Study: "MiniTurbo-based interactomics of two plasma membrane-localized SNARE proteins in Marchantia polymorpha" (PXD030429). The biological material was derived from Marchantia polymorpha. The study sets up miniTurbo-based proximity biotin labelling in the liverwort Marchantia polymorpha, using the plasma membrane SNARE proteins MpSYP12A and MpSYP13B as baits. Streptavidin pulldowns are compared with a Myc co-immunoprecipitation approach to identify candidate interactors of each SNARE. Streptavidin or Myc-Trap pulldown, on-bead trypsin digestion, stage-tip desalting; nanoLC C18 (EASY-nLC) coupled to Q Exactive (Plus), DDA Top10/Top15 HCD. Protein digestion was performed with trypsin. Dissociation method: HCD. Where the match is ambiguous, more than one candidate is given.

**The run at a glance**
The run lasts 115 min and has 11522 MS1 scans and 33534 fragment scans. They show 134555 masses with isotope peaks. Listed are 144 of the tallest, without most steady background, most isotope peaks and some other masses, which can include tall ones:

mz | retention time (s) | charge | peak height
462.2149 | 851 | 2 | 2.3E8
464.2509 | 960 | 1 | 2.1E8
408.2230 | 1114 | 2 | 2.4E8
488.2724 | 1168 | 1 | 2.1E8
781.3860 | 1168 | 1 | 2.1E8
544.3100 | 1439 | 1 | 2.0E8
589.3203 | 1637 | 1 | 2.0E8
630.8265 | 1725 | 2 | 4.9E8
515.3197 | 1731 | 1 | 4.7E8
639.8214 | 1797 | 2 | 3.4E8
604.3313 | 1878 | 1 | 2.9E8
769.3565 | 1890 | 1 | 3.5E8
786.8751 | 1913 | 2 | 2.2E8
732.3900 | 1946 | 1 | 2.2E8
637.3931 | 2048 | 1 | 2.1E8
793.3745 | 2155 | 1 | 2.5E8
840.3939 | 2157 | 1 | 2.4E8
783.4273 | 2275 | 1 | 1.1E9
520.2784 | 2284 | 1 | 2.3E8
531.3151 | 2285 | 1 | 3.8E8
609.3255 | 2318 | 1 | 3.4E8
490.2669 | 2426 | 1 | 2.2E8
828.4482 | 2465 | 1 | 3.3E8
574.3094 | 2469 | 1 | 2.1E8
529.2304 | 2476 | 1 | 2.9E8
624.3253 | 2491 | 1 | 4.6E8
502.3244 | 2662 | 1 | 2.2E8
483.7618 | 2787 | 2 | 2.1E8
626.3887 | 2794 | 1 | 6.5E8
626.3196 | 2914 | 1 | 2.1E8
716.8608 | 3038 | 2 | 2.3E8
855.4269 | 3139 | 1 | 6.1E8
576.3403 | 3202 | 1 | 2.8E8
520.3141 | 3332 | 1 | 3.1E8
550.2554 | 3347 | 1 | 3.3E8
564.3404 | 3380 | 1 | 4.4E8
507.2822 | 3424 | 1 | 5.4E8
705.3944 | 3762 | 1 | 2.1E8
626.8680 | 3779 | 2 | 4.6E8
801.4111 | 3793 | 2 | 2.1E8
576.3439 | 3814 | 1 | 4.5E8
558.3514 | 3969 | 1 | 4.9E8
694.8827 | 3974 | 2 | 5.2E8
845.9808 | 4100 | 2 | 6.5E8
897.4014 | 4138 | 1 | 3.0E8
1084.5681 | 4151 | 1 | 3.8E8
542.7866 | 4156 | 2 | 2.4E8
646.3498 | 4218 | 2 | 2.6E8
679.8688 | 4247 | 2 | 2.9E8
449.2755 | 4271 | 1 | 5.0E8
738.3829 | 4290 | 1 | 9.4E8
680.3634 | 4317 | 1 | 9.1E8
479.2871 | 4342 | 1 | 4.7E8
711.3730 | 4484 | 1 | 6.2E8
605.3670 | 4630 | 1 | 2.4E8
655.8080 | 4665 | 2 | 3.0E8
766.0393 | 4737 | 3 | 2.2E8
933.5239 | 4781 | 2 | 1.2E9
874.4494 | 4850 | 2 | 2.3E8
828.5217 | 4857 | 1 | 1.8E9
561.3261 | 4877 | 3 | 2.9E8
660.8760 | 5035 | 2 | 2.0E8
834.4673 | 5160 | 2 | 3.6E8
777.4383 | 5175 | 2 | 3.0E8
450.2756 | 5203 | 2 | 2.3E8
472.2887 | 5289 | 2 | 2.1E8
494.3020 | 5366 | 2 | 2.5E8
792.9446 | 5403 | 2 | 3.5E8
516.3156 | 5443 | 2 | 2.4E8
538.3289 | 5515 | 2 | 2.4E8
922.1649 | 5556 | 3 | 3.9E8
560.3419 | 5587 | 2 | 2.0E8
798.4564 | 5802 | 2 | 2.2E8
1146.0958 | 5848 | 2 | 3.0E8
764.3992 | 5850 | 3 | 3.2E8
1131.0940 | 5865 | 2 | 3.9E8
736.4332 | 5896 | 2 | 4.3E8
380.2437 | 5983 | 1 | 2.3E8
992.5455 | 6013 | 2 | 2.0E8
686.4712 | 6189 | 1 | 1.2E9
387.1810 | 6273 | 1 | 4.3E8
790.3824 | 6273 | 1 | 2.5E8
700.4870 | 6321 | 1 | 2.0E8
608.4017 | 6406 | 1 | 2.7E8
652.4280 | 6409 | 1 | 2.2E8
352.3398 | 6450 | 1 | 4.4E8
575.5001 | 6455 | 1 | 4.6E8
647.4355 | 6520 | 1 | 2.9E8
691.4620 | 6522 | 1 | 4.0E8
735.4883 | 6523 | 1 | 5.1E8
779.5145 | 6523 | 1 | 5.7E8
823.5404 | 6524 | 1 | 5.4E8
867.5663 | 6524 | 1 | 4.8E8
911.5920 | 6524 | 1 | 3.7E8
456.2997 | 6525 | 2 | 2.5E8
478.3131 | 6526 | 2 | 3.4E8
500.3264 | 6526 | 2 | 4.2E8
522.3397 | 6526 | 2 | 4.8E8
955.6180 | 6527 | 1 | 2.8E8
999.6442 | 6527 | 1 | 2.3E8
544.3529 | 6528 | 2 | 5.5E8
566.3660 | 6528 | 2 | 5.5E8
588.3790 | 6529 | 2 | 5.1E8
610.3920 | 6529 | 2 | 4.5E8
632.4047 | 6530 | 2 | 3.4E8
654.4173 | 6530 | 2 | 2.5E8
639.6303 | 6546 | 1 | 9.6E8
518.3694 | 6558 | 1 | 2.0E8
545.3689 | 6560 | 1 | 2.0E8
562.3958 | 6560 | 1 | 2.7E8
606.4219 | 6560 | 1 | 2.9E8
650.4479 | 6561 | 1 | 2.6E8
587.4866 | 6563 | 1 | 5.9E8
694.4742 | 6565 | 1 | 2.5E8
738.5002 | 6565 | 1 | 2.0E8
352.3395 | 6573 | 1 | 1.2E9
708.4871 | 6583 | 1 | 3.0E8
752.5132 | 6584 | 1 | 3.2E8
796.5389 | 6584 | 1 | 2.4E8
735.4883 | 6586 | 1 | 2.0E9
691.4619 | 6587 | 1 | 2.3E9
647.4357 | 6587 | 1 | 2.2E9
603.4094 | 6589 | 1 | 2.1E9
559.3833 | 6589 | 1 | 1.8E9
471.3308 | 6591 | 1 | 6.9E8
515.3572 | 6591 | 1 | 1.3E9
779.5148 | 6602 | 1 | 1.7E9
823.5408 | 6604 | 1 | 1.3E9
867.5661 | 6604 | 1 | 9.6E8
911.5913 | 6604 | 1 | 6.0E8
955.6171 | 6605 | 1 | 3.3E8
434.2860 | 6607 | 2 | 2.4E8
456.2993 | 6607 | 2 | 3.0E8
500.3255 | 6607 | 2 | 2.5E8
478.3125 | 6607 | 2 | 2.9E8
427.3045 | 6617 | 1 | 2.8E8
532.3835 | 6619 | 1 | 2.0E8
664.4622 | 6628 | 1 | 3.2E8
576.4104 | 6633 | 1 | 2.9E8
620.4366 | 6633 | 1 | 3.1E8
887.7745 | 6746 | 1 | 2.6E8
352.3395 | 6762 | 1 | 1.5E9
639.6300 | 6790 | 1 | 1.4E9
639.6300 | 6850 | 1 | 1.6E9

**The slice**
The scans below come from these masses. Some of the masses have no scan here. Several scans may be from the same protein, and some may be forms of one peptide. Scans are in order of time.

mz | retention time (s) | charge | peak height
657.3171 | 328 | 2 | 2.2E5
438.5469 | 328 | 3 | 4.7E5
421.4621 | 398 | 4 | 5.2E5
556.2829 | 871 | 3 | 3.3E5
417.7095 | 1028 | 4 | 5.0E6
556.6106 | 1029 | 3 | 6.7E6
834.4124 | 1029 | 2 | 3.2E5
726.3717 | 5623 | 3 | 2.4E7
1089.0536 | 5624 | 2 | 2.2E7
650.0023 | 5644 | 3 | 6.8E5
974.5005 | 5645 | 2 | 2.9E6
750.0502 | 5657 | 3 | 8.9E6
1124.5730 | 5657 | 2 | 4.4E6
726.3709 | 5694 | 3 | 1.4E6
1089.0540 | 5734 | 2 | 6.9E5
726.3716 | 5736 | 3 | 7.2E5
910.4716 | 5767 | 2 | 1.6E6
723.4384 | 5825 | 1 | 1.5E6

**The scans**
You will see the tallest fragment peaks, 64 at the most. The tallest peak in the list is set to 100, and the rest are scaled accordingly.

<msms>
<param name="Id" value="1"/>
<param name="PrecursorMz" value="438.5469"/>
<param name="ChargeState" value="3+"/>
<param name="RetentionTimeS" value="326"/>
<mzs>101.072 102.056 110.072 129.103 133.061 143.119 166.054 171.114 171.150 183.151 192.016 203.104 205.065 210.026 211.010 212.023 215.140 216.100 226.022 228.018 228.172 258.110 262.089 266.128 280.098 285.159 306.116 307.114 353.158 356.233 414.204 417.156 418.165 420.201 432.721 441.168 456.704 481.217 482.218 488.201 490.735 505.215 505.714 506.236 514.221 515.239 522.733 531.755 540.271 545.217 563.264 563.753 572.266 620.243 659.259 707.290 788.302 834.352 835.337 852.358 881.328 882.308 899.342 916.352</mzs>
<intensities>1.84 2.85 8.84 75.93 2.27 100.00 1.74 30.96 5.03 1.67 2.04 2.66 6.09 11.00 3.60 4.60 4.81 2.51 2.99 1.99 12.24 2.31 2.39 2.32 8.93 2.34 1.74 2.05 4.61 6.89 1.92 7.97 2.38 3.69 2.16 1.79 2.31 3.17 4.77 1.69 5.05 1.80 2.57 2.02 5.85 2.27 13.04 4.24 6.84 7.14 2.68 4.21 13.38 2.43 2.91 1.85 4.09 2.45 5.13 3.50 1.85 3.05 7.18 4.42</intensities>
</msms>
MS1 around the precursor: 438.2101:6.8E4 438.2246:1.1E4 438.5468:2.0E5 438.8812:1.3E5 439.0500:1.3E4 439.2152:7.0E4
Peptide call: AVVKQENGAHM(ox)N
Estimated probability: 99%
Protein: Anamorsin homolog (Mp_5g14280, A0AAF6BI97)
Interpreted peaks: 133.061 y(1); 280.098 y(2); 417.156 y(3); 488.201 y(4); 545.217 y(5); 659.259 y(6); 788.302 y(7); 916.352 y(8); 522.733 y(9)^2; 572.266 y(10)^2; 171.114 b(2); 216.100 y(2)-CH4SO; 262.089 y(2)-H2O; 353.158 y(3)-CH4SO; 481.217 y(5)-CH4SO; 899.342 y(8)-NH3; 490.735 y(9)-CH4SO^2; 514.221 y(9)-NH3^2; 540.271 y(10)-CH4SO^2; 563.264 y(10)-H2O^2; 563.753 y(10)-NH3^2; 143.119 a(2); 228.172 VK internal; 258.110 QE internal; 266.128 GAH internal; 356.233 VKQ internal; 101.072 Q immonium; 102.056 E immonium; 110.072 H immonium

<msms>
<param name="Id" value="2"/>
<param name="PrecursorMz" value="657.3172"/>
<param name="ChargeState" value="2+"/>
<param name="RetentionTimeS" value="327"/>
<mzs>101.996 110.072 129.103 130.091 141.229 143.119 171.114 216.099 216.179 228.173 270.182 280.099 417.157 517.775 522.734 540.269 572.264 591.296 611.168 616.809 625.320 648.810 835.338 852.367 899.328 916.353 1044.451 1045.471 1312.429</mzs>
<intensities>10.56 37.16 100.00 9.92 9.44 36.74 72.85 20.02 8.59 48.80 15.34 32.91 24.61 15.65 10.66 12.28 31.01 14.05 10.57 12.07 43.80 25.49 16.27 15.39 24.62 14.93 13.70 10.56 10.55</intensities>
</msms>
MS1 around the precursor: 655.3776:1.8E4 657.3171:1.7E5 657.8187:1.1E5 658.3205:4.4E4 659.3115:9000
The same neutral mass as scan 1, in a different charge state and at about the same time. The peaks in common include that scan's b(2), y(2), y(3), y(8), y(9)^2 and y(10)^2.
Peptide call: AVVKQENGAHM(ox)N
Estimated probability: 99%
Protein: Anamorsin homolog (Mp_5g14280, A0AAF6BI97)
Interpreted peaks: 280.099 y(2); 417.157 y(3); 916.353 y(8); 1044.451 y(9); 522.734 y(9)^2; 572.264 y(10)^2; 171.114 b(2); 270.182 b(3); 517.775 b(10)^2; 591.296 b(11)^2; 216.099 y(2)-CH4SO; 852.367 y(8)-CH4SO; 899.328 y(8)-NH3; 540.269 y(10)-CH4SO^2; 143.119 a(2); 625.320 precursor-CH4SO^2; 648.810 precursor-NH3^2; 228.173 VK internal; 110.072 H immonium

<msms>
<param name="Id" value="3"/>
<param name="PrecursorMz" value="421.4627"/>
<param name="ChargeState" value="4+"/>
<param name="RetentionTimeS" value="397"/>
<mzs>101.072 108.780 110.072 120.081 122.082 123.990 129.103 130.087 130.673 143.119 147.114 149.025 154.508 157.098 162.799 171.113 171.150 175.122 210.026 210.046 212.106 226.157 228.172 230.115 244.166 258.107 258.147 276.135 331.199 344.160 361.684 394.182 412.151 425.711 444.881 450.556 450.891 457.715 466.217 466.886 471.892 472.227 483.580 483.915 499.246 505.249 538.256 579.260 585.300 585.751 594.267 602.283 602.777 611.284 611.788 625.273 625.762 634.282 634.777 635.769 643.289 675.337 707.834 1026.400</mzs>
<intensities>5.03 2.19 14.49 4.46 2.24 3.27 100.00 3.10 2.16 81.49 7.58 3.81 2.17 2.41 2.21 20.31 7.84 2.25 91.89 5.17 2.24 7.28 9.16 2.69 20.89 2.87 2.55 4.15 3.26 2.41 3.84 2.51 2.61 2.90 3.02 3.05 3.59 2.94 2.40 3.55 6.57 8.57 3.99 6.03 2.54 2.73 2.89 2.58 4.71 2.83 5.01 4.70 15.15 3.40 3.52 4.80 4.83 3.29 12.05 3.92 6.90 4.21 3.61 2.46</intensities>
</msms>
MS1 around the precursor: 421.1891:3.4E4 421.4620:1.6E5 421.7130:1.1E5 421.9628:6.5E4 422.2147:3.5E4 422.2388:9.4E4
Peptide call: AVVKQENGAHM(ox)NGSPK
Estimated probability: 99%
Protein: Anamorsin homolog (Mp_5g14280, A0AAF6BI97)
Interpreted peaks: 147.114 y(1); 244.166 y(2); 331.199 y(3); 457.715 y(9)^2; 579.260 y(11)^2; 643.289 y(12)^2; 471.892 y(13)^3; 171.113 b(2); 129.103 y(1)-H2O; 130.087 y(1)-NH3; 226.157 y(2)-H2O; 157.098 y(3)-H2O^2; 585.300 y(6)-CH4SO; 425.711 y(9)-CH4SO^2; 611.284 y(12)-CH4SO^2; 634.282 y(12)-H2O^2; 634.777 y(12)-NH3^2; 143.119 a(2); 101.072 Q immonium; 110.072 H immonium; 472.227 y(13)^3 iso1; 611.788 y(12)-CH4SO^2 iso1

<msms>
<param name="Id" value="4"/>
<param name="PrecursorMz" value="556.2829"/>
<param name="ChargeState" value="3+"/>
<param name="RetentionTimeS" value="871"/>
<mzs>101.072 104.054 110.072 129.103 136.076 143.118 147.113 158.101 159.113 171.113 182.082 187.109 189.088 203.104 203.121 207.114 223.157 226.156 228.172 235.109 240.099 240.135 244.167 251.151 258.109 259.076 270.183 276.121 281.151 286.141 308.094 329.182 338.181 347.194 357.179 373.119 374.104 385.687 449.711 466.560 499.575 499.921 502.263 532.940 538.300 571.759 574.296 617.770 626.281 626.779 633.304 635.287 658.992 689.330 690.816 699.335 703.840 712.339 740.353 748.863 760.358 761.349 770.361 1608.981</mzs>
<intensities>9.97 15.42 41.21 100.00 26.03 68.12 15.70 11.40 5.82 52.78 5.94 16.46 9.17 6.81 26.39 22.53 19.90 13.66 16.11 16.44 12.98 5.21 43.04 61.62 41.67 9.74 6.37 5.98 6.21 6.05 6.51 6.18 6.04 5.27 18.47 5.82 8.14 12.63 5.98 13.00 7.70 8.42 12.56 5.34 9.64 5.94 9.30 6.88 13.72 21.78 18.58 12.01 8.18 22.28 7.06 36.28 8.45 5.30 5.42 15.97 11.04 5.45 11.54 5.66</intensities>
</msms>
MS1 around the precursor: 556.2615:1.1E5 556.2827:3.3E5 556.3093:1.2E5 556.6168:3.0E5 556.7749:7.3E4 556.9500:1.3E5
Compared with scan 3, this peptide measures about 15.99 Da lighter. The peaks in common include that scan's b(2), y(1) and y(2). Moved by the same mass, divided by the ion's charge: scan 3's y(9)^2 to 449.711, y(12)^2 to 635.287, y(13)^3 to 466.560.
Peptide call: AVVKQENGAHMNGSPK
Estimated probability: 99%
Protein: Anamorsin homolog (Mp_5g14280, A0AAF6BI97)
Interpreted peaks: 147.113 y(1); 244.167 y(2); 502.263 y(5); 633.304 y(6); 770.361 y(7); 385.687 y(7)^2; 449.711 y(9)^2; 635.287 y(12)^2; 699.335 y(13)^2; 466.560 y(13)^3; 748.863 y(14)^2; 171.113 b(2); 270.183 b(3); 712.339 b(14)^2; 129.103 y(1)-H2O; 226.156 y(2)-H2O; 626.281 y(12)-H2O^2; 626.779 y(12)-NH3^2; 690.816 y(13)-NH3^2; 740.353 y(14)-NH3^2; 574.296 b(11)-H2O^2; 143.118 a(2); 228.172 VK internal; 240.099 QE-H2O internal; 258.109 QE internal; 101.072 Q immonium; 104.054 M immonium; 110.072 H immonium

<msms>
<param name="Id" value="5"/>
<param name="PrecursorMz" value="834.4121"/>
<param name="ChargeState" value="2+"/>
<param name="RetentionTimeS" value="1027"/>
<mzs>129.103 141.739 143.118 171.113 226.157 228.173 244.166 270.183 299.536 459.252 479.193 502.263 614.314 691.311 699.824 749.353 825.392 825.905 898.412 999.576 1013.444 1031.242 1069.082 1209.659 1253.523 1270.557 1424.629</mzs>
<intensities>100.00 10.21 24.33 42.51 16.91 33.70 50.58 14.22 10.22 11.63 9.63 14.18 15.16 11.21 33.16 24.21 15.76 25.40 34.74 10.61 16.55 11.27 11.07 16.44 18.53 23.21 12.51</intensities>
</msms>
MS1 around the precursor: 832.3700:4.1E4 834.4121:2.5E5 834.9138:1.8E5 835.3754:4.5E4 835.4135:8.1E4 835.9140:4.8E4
Against scan 4, this peptide measures about 0.98 Da heavier. The peaks in common include scan 4's b(2), b(3), y(2) and y(5). Shifted by that mass, divided by the ion's charge: that scan's y(13)^2 to 699.824, y(14)^2 to 749.353.
Peptide call: AVVKQEN(deam)GAHMNGSPK
Estimated probability: 90%
Protein: Anamorsin homolog (Mp_5g14280, A0AAF6BI97)
Interpreted peaks: 244.166 y(2); 502.263 y(5); 898.412 y(9); 1013.444 y(10); 1270.557 y(12); 699.824 y(13)^2; 749.353 y(14)^2; 171.113 b(2); 270.183 b(3); 129.103 y(1)-H2O; 226.157 y(2)-H2O; 1253.523 y(12)-NH3; 691.311 y(13)-NH3^2; 143.118 a(2); 825.392 precursor-H2O^2; 825.905 precursor-NH3^2; 228.173 VK internal

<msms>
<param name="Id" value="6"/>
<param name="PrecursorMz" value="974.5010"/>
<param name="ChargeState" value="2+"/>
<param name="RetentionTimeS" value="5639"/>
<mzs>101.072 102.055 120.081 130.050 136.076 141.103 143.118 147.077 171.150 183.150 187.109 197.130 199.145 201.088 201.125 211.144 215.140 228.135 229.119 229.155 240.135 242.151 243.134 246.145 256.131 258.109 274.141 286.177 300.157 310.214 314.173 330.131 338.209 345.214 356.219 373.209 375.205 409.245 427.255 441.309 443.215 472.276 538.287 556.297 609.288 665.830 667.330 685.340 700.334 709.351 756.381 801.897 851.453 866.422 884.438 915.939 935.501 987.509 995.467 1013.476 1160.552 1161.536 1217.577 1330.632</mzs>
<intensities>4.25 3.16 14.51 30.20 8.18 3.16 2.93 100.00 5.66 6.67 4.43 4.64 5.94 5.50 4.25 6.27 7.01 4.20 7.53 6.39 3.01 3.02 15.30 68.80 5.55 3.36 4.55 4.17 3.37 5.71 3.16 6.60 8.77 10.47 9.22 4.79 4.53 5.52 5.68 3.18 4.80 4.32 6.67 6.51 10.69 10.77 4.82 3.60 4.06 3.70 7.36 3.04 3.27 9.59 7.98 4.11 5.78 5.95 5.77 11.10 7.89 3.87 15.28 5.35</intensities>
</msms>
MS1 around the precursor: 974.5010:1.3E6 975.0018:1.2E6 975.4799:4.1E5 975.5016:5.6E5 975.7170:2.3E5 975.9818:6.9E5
Peptide call: ELLAEEAQEFGLSSVVVQ
Estimated probability: 99%
Protein: Anamorsin homolog (Mp_5g14280, A0AAF6BI97)
Interpreted peaks: 147.077 y(1); 246.145 y(2); 345.214 y(3); 243.134 b(2); 356.219 b(3); 427.255 b(4); 556.297 b(5); 685.340 b(6); 756.381 b(7); 884.438 b(8); 1013.476 b(9); 1160.552 b(10); 1217.577 b(11); 130.050 y(1)-NH3; 228.135 y(2)-H2O; 229.119 y(2)-NH3; 338.209 b(3)-H2O; 409.245 b(4)-H2O; 538.287 b(5)-H2O; 667.330 b(6)-H2O; 866.422 b(8)-H2O; 995.467 b(9)-H2O; 102.055 a(1); 215.140 a(2); 171.150 VV-CO internal; 187.109 SV internal; 199.145 VV internal; 201.088 AE internal; 201.125 LS internal; 256.131 SSV-H2O internal; 258.109 QE internal; 274.141 SSV internal; 286.177 SVV internal; 314.173 LAE internal; 330.131 AEE internal; 373.209 SSVV internal; 443.215 LAEE internal; 101.072 Q immonium; 120.081 F immonium

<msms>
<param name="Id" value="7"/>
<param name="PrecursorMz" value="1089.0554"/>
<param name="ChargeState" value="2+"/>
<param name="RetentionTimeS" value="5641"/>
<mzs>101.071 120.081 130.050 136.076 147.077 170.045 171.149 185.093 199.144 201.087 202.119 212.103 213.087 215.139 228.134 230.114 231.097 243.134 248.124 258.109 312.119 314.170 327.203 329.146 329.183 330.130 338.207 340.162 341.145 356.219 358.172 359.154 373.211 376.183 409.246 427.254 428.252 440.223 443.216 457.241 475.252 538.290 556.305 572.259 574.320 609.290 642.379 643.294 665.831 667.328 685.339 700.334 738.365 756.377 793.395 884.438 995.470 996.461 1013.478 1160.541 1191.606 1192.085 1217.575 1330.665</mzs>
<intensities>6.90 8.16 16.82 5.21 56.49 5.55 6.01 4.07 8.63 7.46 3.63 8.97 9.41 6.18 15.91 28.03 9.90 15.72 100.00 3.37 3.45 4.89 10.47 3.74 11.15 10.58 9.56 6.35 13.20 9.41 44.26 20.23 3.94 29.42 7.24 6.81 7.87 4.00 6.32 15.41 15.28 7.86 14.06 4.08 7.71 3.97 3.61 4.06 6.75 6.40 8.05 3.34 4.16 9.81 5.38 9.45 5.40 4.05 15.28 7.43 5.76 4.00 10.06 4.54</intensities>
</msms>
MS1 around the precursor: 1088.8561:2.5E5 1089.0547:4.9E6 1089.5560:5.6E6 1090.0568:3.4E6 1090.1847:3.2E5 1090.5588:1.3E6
Compared with scan 6, the neutral mass is about 229.11 Da heavier. The peaks in common include scan 6's b(4), b(6), b(7), b(8), b(9), b(10), b(11) and y(1). Shifted by that mass: that scan's y(2) to 475.252 (y(4) here), y(3) to 574.320 (y(5) here).
Peptide call: ELLAEEAQEFGLSSVVVQTQ
Estimated probability: 99%
Protein: Anamorsin homolog (Mp_5g14280, A0AAF6BI97)
Interpreted peaks: 147.077 y(1); 248.124 y(2); 376.183 y(3); 475.252 y(4); 574.320 y(5); 243.134 b(2); 356.219 b(3); 427.254 b(4); 685.339 b(6); 756.377 b(7); 884.438 b(8); 1013.478 b(9); 1160.541 b(10); 1217.575 b(11); 1330.665 b(12); 130.050 y(1)-NH3; 230.114 y(2)-H2O; 231.097 y(2)-NH3; 358.172 y(3)-H2O; 359.154 y(3)-NH3; 457.241 y(4)-H2O; 338.207 b(3)-H2O; 409.246 b(4)-H2O; 538.290 b(5)-H2O; 667.328 b(6)-H2O; 738.365 b(7)-H2O; 995.470 b(9)-H2O; 996.461 b(9)-NH3; 215.139 a(2); 171.149 VV-CO internal; 199.144 VV internal; 201.087 AE internal; 228.134 VQ internal; 258.109 QE internal; 312.119 AEE-H2O internal; 314.170 LAE internal; 327.203 VVQ internal; 329.146 EAQ internal; 329.183 VQT internal; 330.130 AEE internal; 373.211 SSVV internal; 428.252 VVQT internal; 443.216 LAEE internal; 101.071 Q immonium; 120.081 F immonium

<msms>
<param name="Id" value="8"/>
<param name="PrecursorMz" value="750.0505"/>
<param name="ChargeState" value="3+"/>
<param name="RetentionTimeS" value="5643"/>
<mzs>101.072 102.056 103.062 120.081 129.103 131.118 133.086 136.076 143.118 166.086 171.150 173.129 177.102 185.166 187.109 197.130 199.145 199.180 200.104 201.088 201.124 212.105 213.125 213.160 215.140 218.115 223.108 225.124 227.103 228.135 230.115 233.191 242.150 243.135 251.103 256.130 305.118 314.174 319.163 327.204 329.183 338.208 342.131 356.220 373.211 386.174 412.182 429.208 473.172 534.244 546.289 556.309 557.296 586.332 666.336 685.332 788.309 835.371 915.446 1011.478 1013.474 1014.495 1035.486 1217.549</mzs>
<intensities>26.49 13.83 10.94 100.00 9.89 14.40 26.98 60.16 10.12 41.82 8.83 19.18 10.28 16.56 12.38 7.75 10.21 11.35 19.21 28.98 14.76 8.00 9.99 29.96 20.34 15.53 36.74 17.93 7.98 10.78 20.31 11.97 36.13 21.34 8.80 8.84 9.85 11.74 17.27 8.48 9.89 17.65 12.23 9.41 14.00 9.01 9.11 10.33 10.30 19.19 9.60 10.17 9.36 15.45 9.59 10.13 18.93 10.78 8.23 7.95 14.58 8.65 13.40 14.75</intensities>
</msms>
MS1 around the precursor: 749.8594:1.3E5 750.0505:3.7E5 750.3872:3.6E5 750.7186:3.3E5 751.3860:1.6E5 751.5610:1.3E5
Against scan 7, this peptide measures about 71.03 Da heavier. The peaks in common include that scan's b(2), b(3), b(6) and b(9). Moved by the same mass: that scan's y(1) to 218.115 (y(2) here), y(2) to 319.163 (y(3) here), y(4) to 546.289 (y(5) here).
Peptide call: ELLAEEAQEFGLSSVVVQTQA
Estimated probability: 90%
Protein: Anamorsin homolog (Mp_5g14280, A0AAF6BI97)
Interpreted peaks: 218.115 y(2); 319.163 y(3); 546.289 y(5); 243.135 b(2); 356.220 b(3); 556.309 b(5); 685.332 b(6); 1013.474 b(9); 200.104 y(2)-H2O; 201.088 y(2)-NH3; 429.208 y(4)-H2O; 225.124 b(2)-H2O; 338.208 b(3)-H2O; 102.056 a(1); 215.140 a(2); 314.174 LAE internal; 327.204 VVQ internal; 329.183 VQT internal; 373.211 SSVV internal; 101.072 Q immonium; 120.081 F immonium

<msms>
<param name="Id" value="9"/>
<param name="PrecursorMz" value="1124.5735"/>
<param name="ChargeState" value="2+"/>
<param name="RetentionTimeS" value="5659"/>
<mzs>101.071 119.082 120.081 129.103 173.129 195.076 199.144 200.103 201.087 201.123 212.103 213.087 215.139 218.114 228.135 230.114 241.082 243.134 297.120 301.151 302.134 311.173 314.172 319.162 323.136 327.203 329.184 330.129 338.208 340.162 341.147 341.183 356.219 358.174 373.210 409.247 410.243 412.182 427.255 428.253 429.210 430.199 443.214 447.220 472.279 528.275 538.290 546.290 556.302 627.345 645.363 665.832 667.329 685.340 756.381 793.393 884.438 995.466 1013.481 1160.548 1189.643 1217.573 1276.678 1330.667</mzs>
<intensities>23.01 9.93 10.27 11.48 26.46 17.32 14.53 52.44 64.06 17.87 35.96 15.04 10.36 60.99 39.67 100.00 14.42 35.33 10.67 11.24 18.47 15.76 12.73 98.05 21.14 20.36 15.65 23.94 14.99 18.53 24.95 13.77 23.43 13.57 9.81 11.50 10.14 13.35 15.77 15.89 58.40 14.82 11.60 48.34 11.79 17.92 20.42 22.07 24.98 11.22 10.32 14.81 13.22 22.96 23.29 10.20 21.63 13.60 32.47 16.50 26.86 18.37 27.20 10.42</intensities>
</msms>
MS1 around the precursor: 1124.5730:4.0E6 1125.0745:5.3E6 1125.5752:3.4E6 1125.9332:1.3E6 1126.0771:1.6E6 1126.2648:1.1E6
Same neutral mass as scan 8, in a different charge state and at about the same time. Recurring here: that scan's b(2), b(3), b(5), b(6), b(9), y(2), y(3) and y(5).
Peptide call: ELLAEEAQEFGLSSVVVQTQA
Estimated probability: 99%
Protein: Anamorsin homolog (Mp_5g14280, A0AAF6BI97)
Interpreted peaks: 218.114 y(2); 319.162 y(3); 447.220 y(4); 546.290 y(5); 645.363 y(6); 243.134 b(2); 356.219 b(3); 427.255 b(4); 556.302 b(5); 685.340 b(6); 756.381 b(7); 884.438 b(8); 1013.481 b(9); 1160.548 b(10); 1217.573 b(11); 200.103 y(2)-H2O; 201.087 y(2)-NH3; 301.151 y(3)-H2O; 302.134 y(3)-NH3; 429.210 y(4)-H2O; 528.275 y(5)-H2O; 627.345 y(6)-H2O; 338.208 b(3)-H2O; 409.247 b(4)-H2O; 538.290 b(5)-H2O; 667.329 b(6)-H2O; 995.466 b(9)-H2O; 215.139 a(2); 173.129 LS-CO internal; 199.144 VV internal; 201.123 LS internal; 212.103 QT-H2O internal; 228.135 VQ internal; 230.114 QT internal; 311.173 VQT-H2O internal; 314.172 LAE internal; 327.203 VVQ internal; 329.184 VQT internal; 330.129 AEE internal; 340.162 QTQ-H2O internal; 358.174 QTQ internal; 373.210 SSVV internal; 428.253 VVQT internal; 443.214 LAEE internal; 101.071 Q immonium; 120.081 F immonium

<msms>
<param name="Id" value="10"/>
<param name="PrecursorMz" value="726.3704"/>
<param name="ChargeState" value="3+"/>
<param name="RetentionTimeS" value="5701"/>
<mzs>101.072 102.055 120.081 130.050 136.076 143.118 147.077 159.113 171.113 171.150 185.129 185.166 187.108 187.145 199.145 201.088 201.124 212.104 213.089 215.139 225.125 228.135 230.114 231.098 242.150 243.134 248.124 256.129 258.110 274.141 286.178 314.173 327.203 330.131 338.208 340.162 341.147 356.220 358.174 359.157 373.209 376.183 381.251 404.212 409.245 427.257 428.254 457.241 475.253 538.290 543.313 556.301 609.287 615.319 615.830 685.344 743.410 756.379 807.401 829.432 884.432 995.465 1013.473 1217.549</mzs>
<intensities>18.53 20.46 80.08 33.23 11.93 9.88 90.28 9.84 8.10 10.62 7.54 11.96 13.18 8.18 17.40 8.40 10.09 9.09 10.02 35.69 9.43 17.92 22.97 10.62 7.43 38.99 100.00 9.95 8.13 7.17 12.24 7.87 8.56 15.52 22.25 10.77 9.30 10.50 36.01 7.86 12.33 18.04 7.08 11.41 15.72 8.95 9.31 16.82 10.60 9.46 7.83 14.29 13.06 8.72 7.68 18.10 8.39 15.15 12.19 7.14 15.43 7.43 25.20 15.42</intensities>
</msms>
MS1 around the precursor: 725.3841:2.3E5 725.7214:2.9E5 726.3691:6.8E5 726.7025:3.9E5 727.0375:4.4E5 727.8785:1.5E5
Same neutral mass as scan 7, at another charge. Recurring here: scan 7's b(7), b(8), b(9), b(11), y(1), y(2), y(3) and y(4).
Peptide call: ELLAEEAQEFGLSSVVVQTQ
Estimated probability: 99%
Protein: Anamorsin homolog (Mp_5g14280, A0AAF6BI97)
Interpreted peaks: 147.077 y(1); 248.124 y(2); 376.183 y(3); 475.253 y(4); 243.134 b(2); 356.220 b(3); 427.257 b(4); 556.301 b(5); 685.344 b(6); 756.379 b(7); 884.432 b(8); 1013.473 b(9); 1217.549 b(11); 130.050 y(1)-NH3; 230.114 y(2)-H2O; 231.098 y(2)-NH3; 358.174 y(3)-H2O; 359.157 y(3)-NH3; 457.241 y(4)-H2O; 829.432 y(8)-H2O; 225.125 b(2)-H2O; 338.208 b(3)-H2O; 409.245 b(4)-H2O; 538.290 b(5)-H2O; 995.465 b(9)-H2O; 102.055 a(1); 215.139 a(2); 143.118 GL-CO internal; 159.113 SV-CO internal; 171.113 GL internal; 171.150 VV-CO internal; 185.129 LA internal; 187.108 SV internal; 199.145 VV internal; 201.088 AE internal; 201.124 LS internal; 228.135 VQ internal; 256.129 SSV-H2O internal; 258.110 QE internal; 274.141 SSV internal; 286.178 SVV internal; 314.173 LAE internal; 327.203 VVQ internal; 330.131 AEE internal; 373.209 SSVV internal; 428.254 VVQT internal; 101.072 Q immonium; 120.081 F immonium

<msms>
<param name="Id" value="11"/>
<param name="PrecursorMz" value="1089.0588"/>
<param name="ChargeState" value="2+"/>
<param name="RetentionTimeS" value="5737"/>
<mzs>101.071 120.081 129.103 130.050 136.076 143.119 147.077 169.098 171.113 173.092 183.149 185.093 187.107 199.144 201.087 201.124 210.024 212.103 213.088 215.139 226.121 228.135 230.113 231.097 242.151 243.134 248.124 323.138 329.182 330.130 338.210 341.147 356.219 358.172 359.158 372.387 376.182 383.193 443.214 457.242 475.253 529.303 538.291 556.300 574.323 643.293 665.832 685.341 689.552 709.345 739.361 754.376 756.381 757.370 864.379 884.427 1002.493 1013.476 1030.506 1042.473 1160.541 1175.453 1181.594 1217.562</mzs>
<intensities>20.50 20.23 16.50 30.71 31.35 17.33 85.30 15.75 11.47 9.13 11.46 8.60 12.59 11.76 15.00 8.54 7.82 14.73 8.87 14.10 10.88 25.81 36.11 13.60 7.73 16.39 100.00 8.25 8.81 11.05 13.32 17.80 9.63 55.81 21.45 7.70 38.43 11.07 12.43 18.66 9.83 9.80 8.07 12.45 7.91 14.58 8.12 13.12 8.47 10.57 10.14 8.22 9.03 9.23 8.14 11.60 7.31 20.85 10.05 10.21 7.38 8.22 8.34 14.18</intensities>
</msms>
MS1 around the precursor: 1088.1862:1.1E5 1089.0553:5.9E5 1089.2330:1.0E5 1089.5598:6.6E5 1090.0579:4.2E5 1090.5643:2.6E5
Same precursor as scan 7, but 2 min later. Shared peaks include that scan's b(9), b(10), b(11), y(1), y(2), y(3), y(4) and y(5).
Peptide call: ELLAEEAQEFGLSSVVVQTQ
Estimated probability: 90%
Protein: Anamorsin homolog (Mp_5g14280, A0AAF6BI97)
Interpreted peaks: 147.077 y(1); 248.124 y(2); 376.182 y(3); 475.253 y(4); 574.323 y(5); 243.134 b(2); 356.219 b(3); 556.300 b(5); 685.341 b(6); 756.381 b(7); 884.427 b(8); 1013.476 b(9); 1160.541 b(10); 1217.562 b(11); 130.050 y(1)-NH3; 230.113 y(2)-H2O; 231.097 y(2)-NH3; 358.172 y(3)-H2O; 359.158 y(3)-NH3; 457.242 y(4)-H2O; 338.210 b(3)-H2O; 538.291 b(5)-H2O; 215.139 a(2); 143.119 GL-CO internal; 169.098 SV-H2O internal; 171.113 GL internal; 173.092 AE-CO internal; 187.107 SV internal; 199.144 VV internal; 201.087 AE internal; 201.124 LS internal; 228.135 VQ internal; 329.182 VQT internal; 330.130 AEE internal; 443.214 LAEE internal; 101.071 Q immonium; 120.081 F immonium

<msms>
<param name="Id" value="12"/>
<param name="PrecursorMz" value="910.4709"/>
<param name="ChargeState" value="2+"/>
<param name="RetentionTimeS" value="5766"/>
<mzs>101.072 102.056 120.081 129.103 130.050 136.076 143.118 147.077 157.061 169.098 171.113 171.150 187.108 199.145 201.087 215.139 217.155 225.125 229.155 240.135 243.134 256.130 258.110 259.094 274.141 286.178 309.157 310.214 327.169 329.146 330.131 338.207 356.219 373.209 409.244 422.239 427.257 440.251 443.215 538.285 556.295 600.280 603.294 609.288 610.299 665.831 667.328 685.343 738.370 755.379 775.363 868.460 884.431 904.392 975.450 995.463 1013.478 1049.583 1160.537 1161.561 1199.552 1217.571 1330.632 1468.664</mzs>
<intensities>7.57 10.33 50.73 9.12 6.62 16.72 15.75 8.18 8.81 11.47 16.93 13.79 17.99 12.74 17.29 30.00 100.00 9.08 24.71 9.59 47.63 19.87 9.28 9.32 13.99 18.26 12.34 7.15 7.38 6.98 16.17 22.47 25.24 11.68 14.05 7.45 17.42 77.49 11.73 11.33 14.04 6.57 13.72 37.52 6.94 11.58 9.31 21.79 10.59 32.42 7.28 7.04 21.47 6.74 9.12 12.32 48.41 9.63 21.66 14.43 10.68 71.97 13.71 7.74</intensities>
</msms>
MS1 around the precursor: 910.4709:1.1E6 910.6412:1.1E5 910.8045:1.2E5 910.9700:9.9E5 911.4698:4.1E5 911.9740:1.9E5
Relative to scan 6, this peptide measures about 128.06 Da lighter. Recurring here: that scan's b(3), b(4), b(5), b(6), b(8), b(9), b(10) and b(11). Moved by the same mass: scan 6's y(3) to 217.155 (y(2) here).
Peptide call: ELLAEEAQEFGLSSVVV
Estimated probability: 99%
Protein: Anamorsin homolog (Mp_5g14280, A0AAF6BI97)
Interpreted peaks: 217.155 y(2); 243.134 b(2); 356.219 b(3); 427.257 b(4); 556.295 b(5); 685.343 b(6); 884.431 b(8); 1013.478 b(9); 1160.537 b(10); 1217.571 b(11); 199.145 y(2)-H2O; 225.125 b(2)-H2O; 338.207 b(3)-H2O; 409.244 b(4)-H2O; 538.285 b(5)-H2O; 667.328 b(6)-H2O; 738.370 b(7)-H2O; 995.463 b(9)-H2O; 1199.552 b(11)-H2O; 102.056 a(1); 215.139 a(2); 143.118 GL-CO internal; 169.098 SV-H2O internal; 171.113 GL internal; 187.108 SV internal; 201.087 AE internal; 256.130 SSV-H2O internal; 258.110 QE internal; 259.094 EE internal; 274.141 SSV internal; 286.178 SVV internal; 329.146 EAQ internal; 330.131 AEE internal; 373.209 SSVV internal; 443.215 LAEE internal; 101.072 Q immonium; 120.081 F immonium

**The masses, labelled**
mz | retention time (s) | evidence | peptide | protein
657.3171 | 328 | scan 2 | AVVKQENGAHM(ox)N | Anamorsin homolog (A0AAF6BI97)
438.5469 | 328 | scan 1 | AVVKQENGAHM(ox)N | Anamorsin homolog (A0AAF6BI97)
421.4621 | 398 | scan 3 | AVVKQENGAHM(ox)NGSPK | Anamorsin homolog (A0AAF6BI97)
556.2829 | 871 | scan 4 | AVVKQENGAHMNGSPK | Anamorsin homolog (A0AAF6BI97)
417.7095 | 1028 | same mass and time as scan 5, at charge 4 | AVVKQEN(deam)GAHMNGSPK | Anamorsin homolog (A0AAF6BI97)
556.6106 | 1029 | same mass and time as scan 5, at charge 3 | AVVKQEN(deam)GAHMNGSPK | Anamorsin homolog (A0AAF6BI97)
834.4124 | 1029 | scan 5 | AVVKQEN(deam)GAHMNGSPK | Anamorsin homolog (A0AAF6BI97)
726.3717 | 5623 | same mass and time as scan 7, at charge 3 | ELLAEEAQEFGLSSVVVQTQ | Anamorsin homolog (A0AAF6BI97)
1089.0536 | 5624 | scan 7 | ELLAEEAQEFGLSSVVVQTQ | Anamorsin homolog (A0AAF6BI97)
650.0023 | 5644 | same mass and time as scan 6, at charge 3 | ELLAEEAQEFGLSSVVVQ | Anamorsin homolog (A0AAF6BI97)
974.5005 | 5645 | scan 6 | ELLAEEAQEFGLSSVVVQ | Anamorsin homolog (A0AAF6BI97)
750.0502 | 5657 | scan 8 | ELLAEEAQEFGLSSVVVQTQA | Anamorsin homolog (A0AAF6BI97)
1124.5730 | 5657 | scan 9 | ELLAEEAQEFGLSSVVVQTQA | Anamorsin homolog (A0AAF6BI97)
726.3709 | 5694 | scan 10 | ELLAEEAQEFGLSSVVVQTQ | Anamorsin homolog (A0AAF6BI97)
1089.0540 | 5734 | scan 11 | ELLAEEAQEFGLSSVVVQTQ | Anamorsin homolog (A0AAF6BI97)
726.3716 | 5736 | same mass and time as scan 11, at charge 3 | ELLAEEAQEFGLSSVVVQTQ | Anamorsin homolog (A0AAF6BI97)
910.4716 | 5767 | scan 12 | ELLAEEAQEFGLSSVVV | Anamorsin homolog (A0AAF6BI97)
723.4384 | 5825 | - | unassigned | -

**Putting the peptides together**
- Scans 1, 2, 3, 4, 5, 6, 7, 8, 9, 10, 11 and 12: 6 peptides of Anamorsin homolog (Mp_5g14280, A0AAF6BI97). These scans cover residues 100-120 and 180-195 of its 336 residues.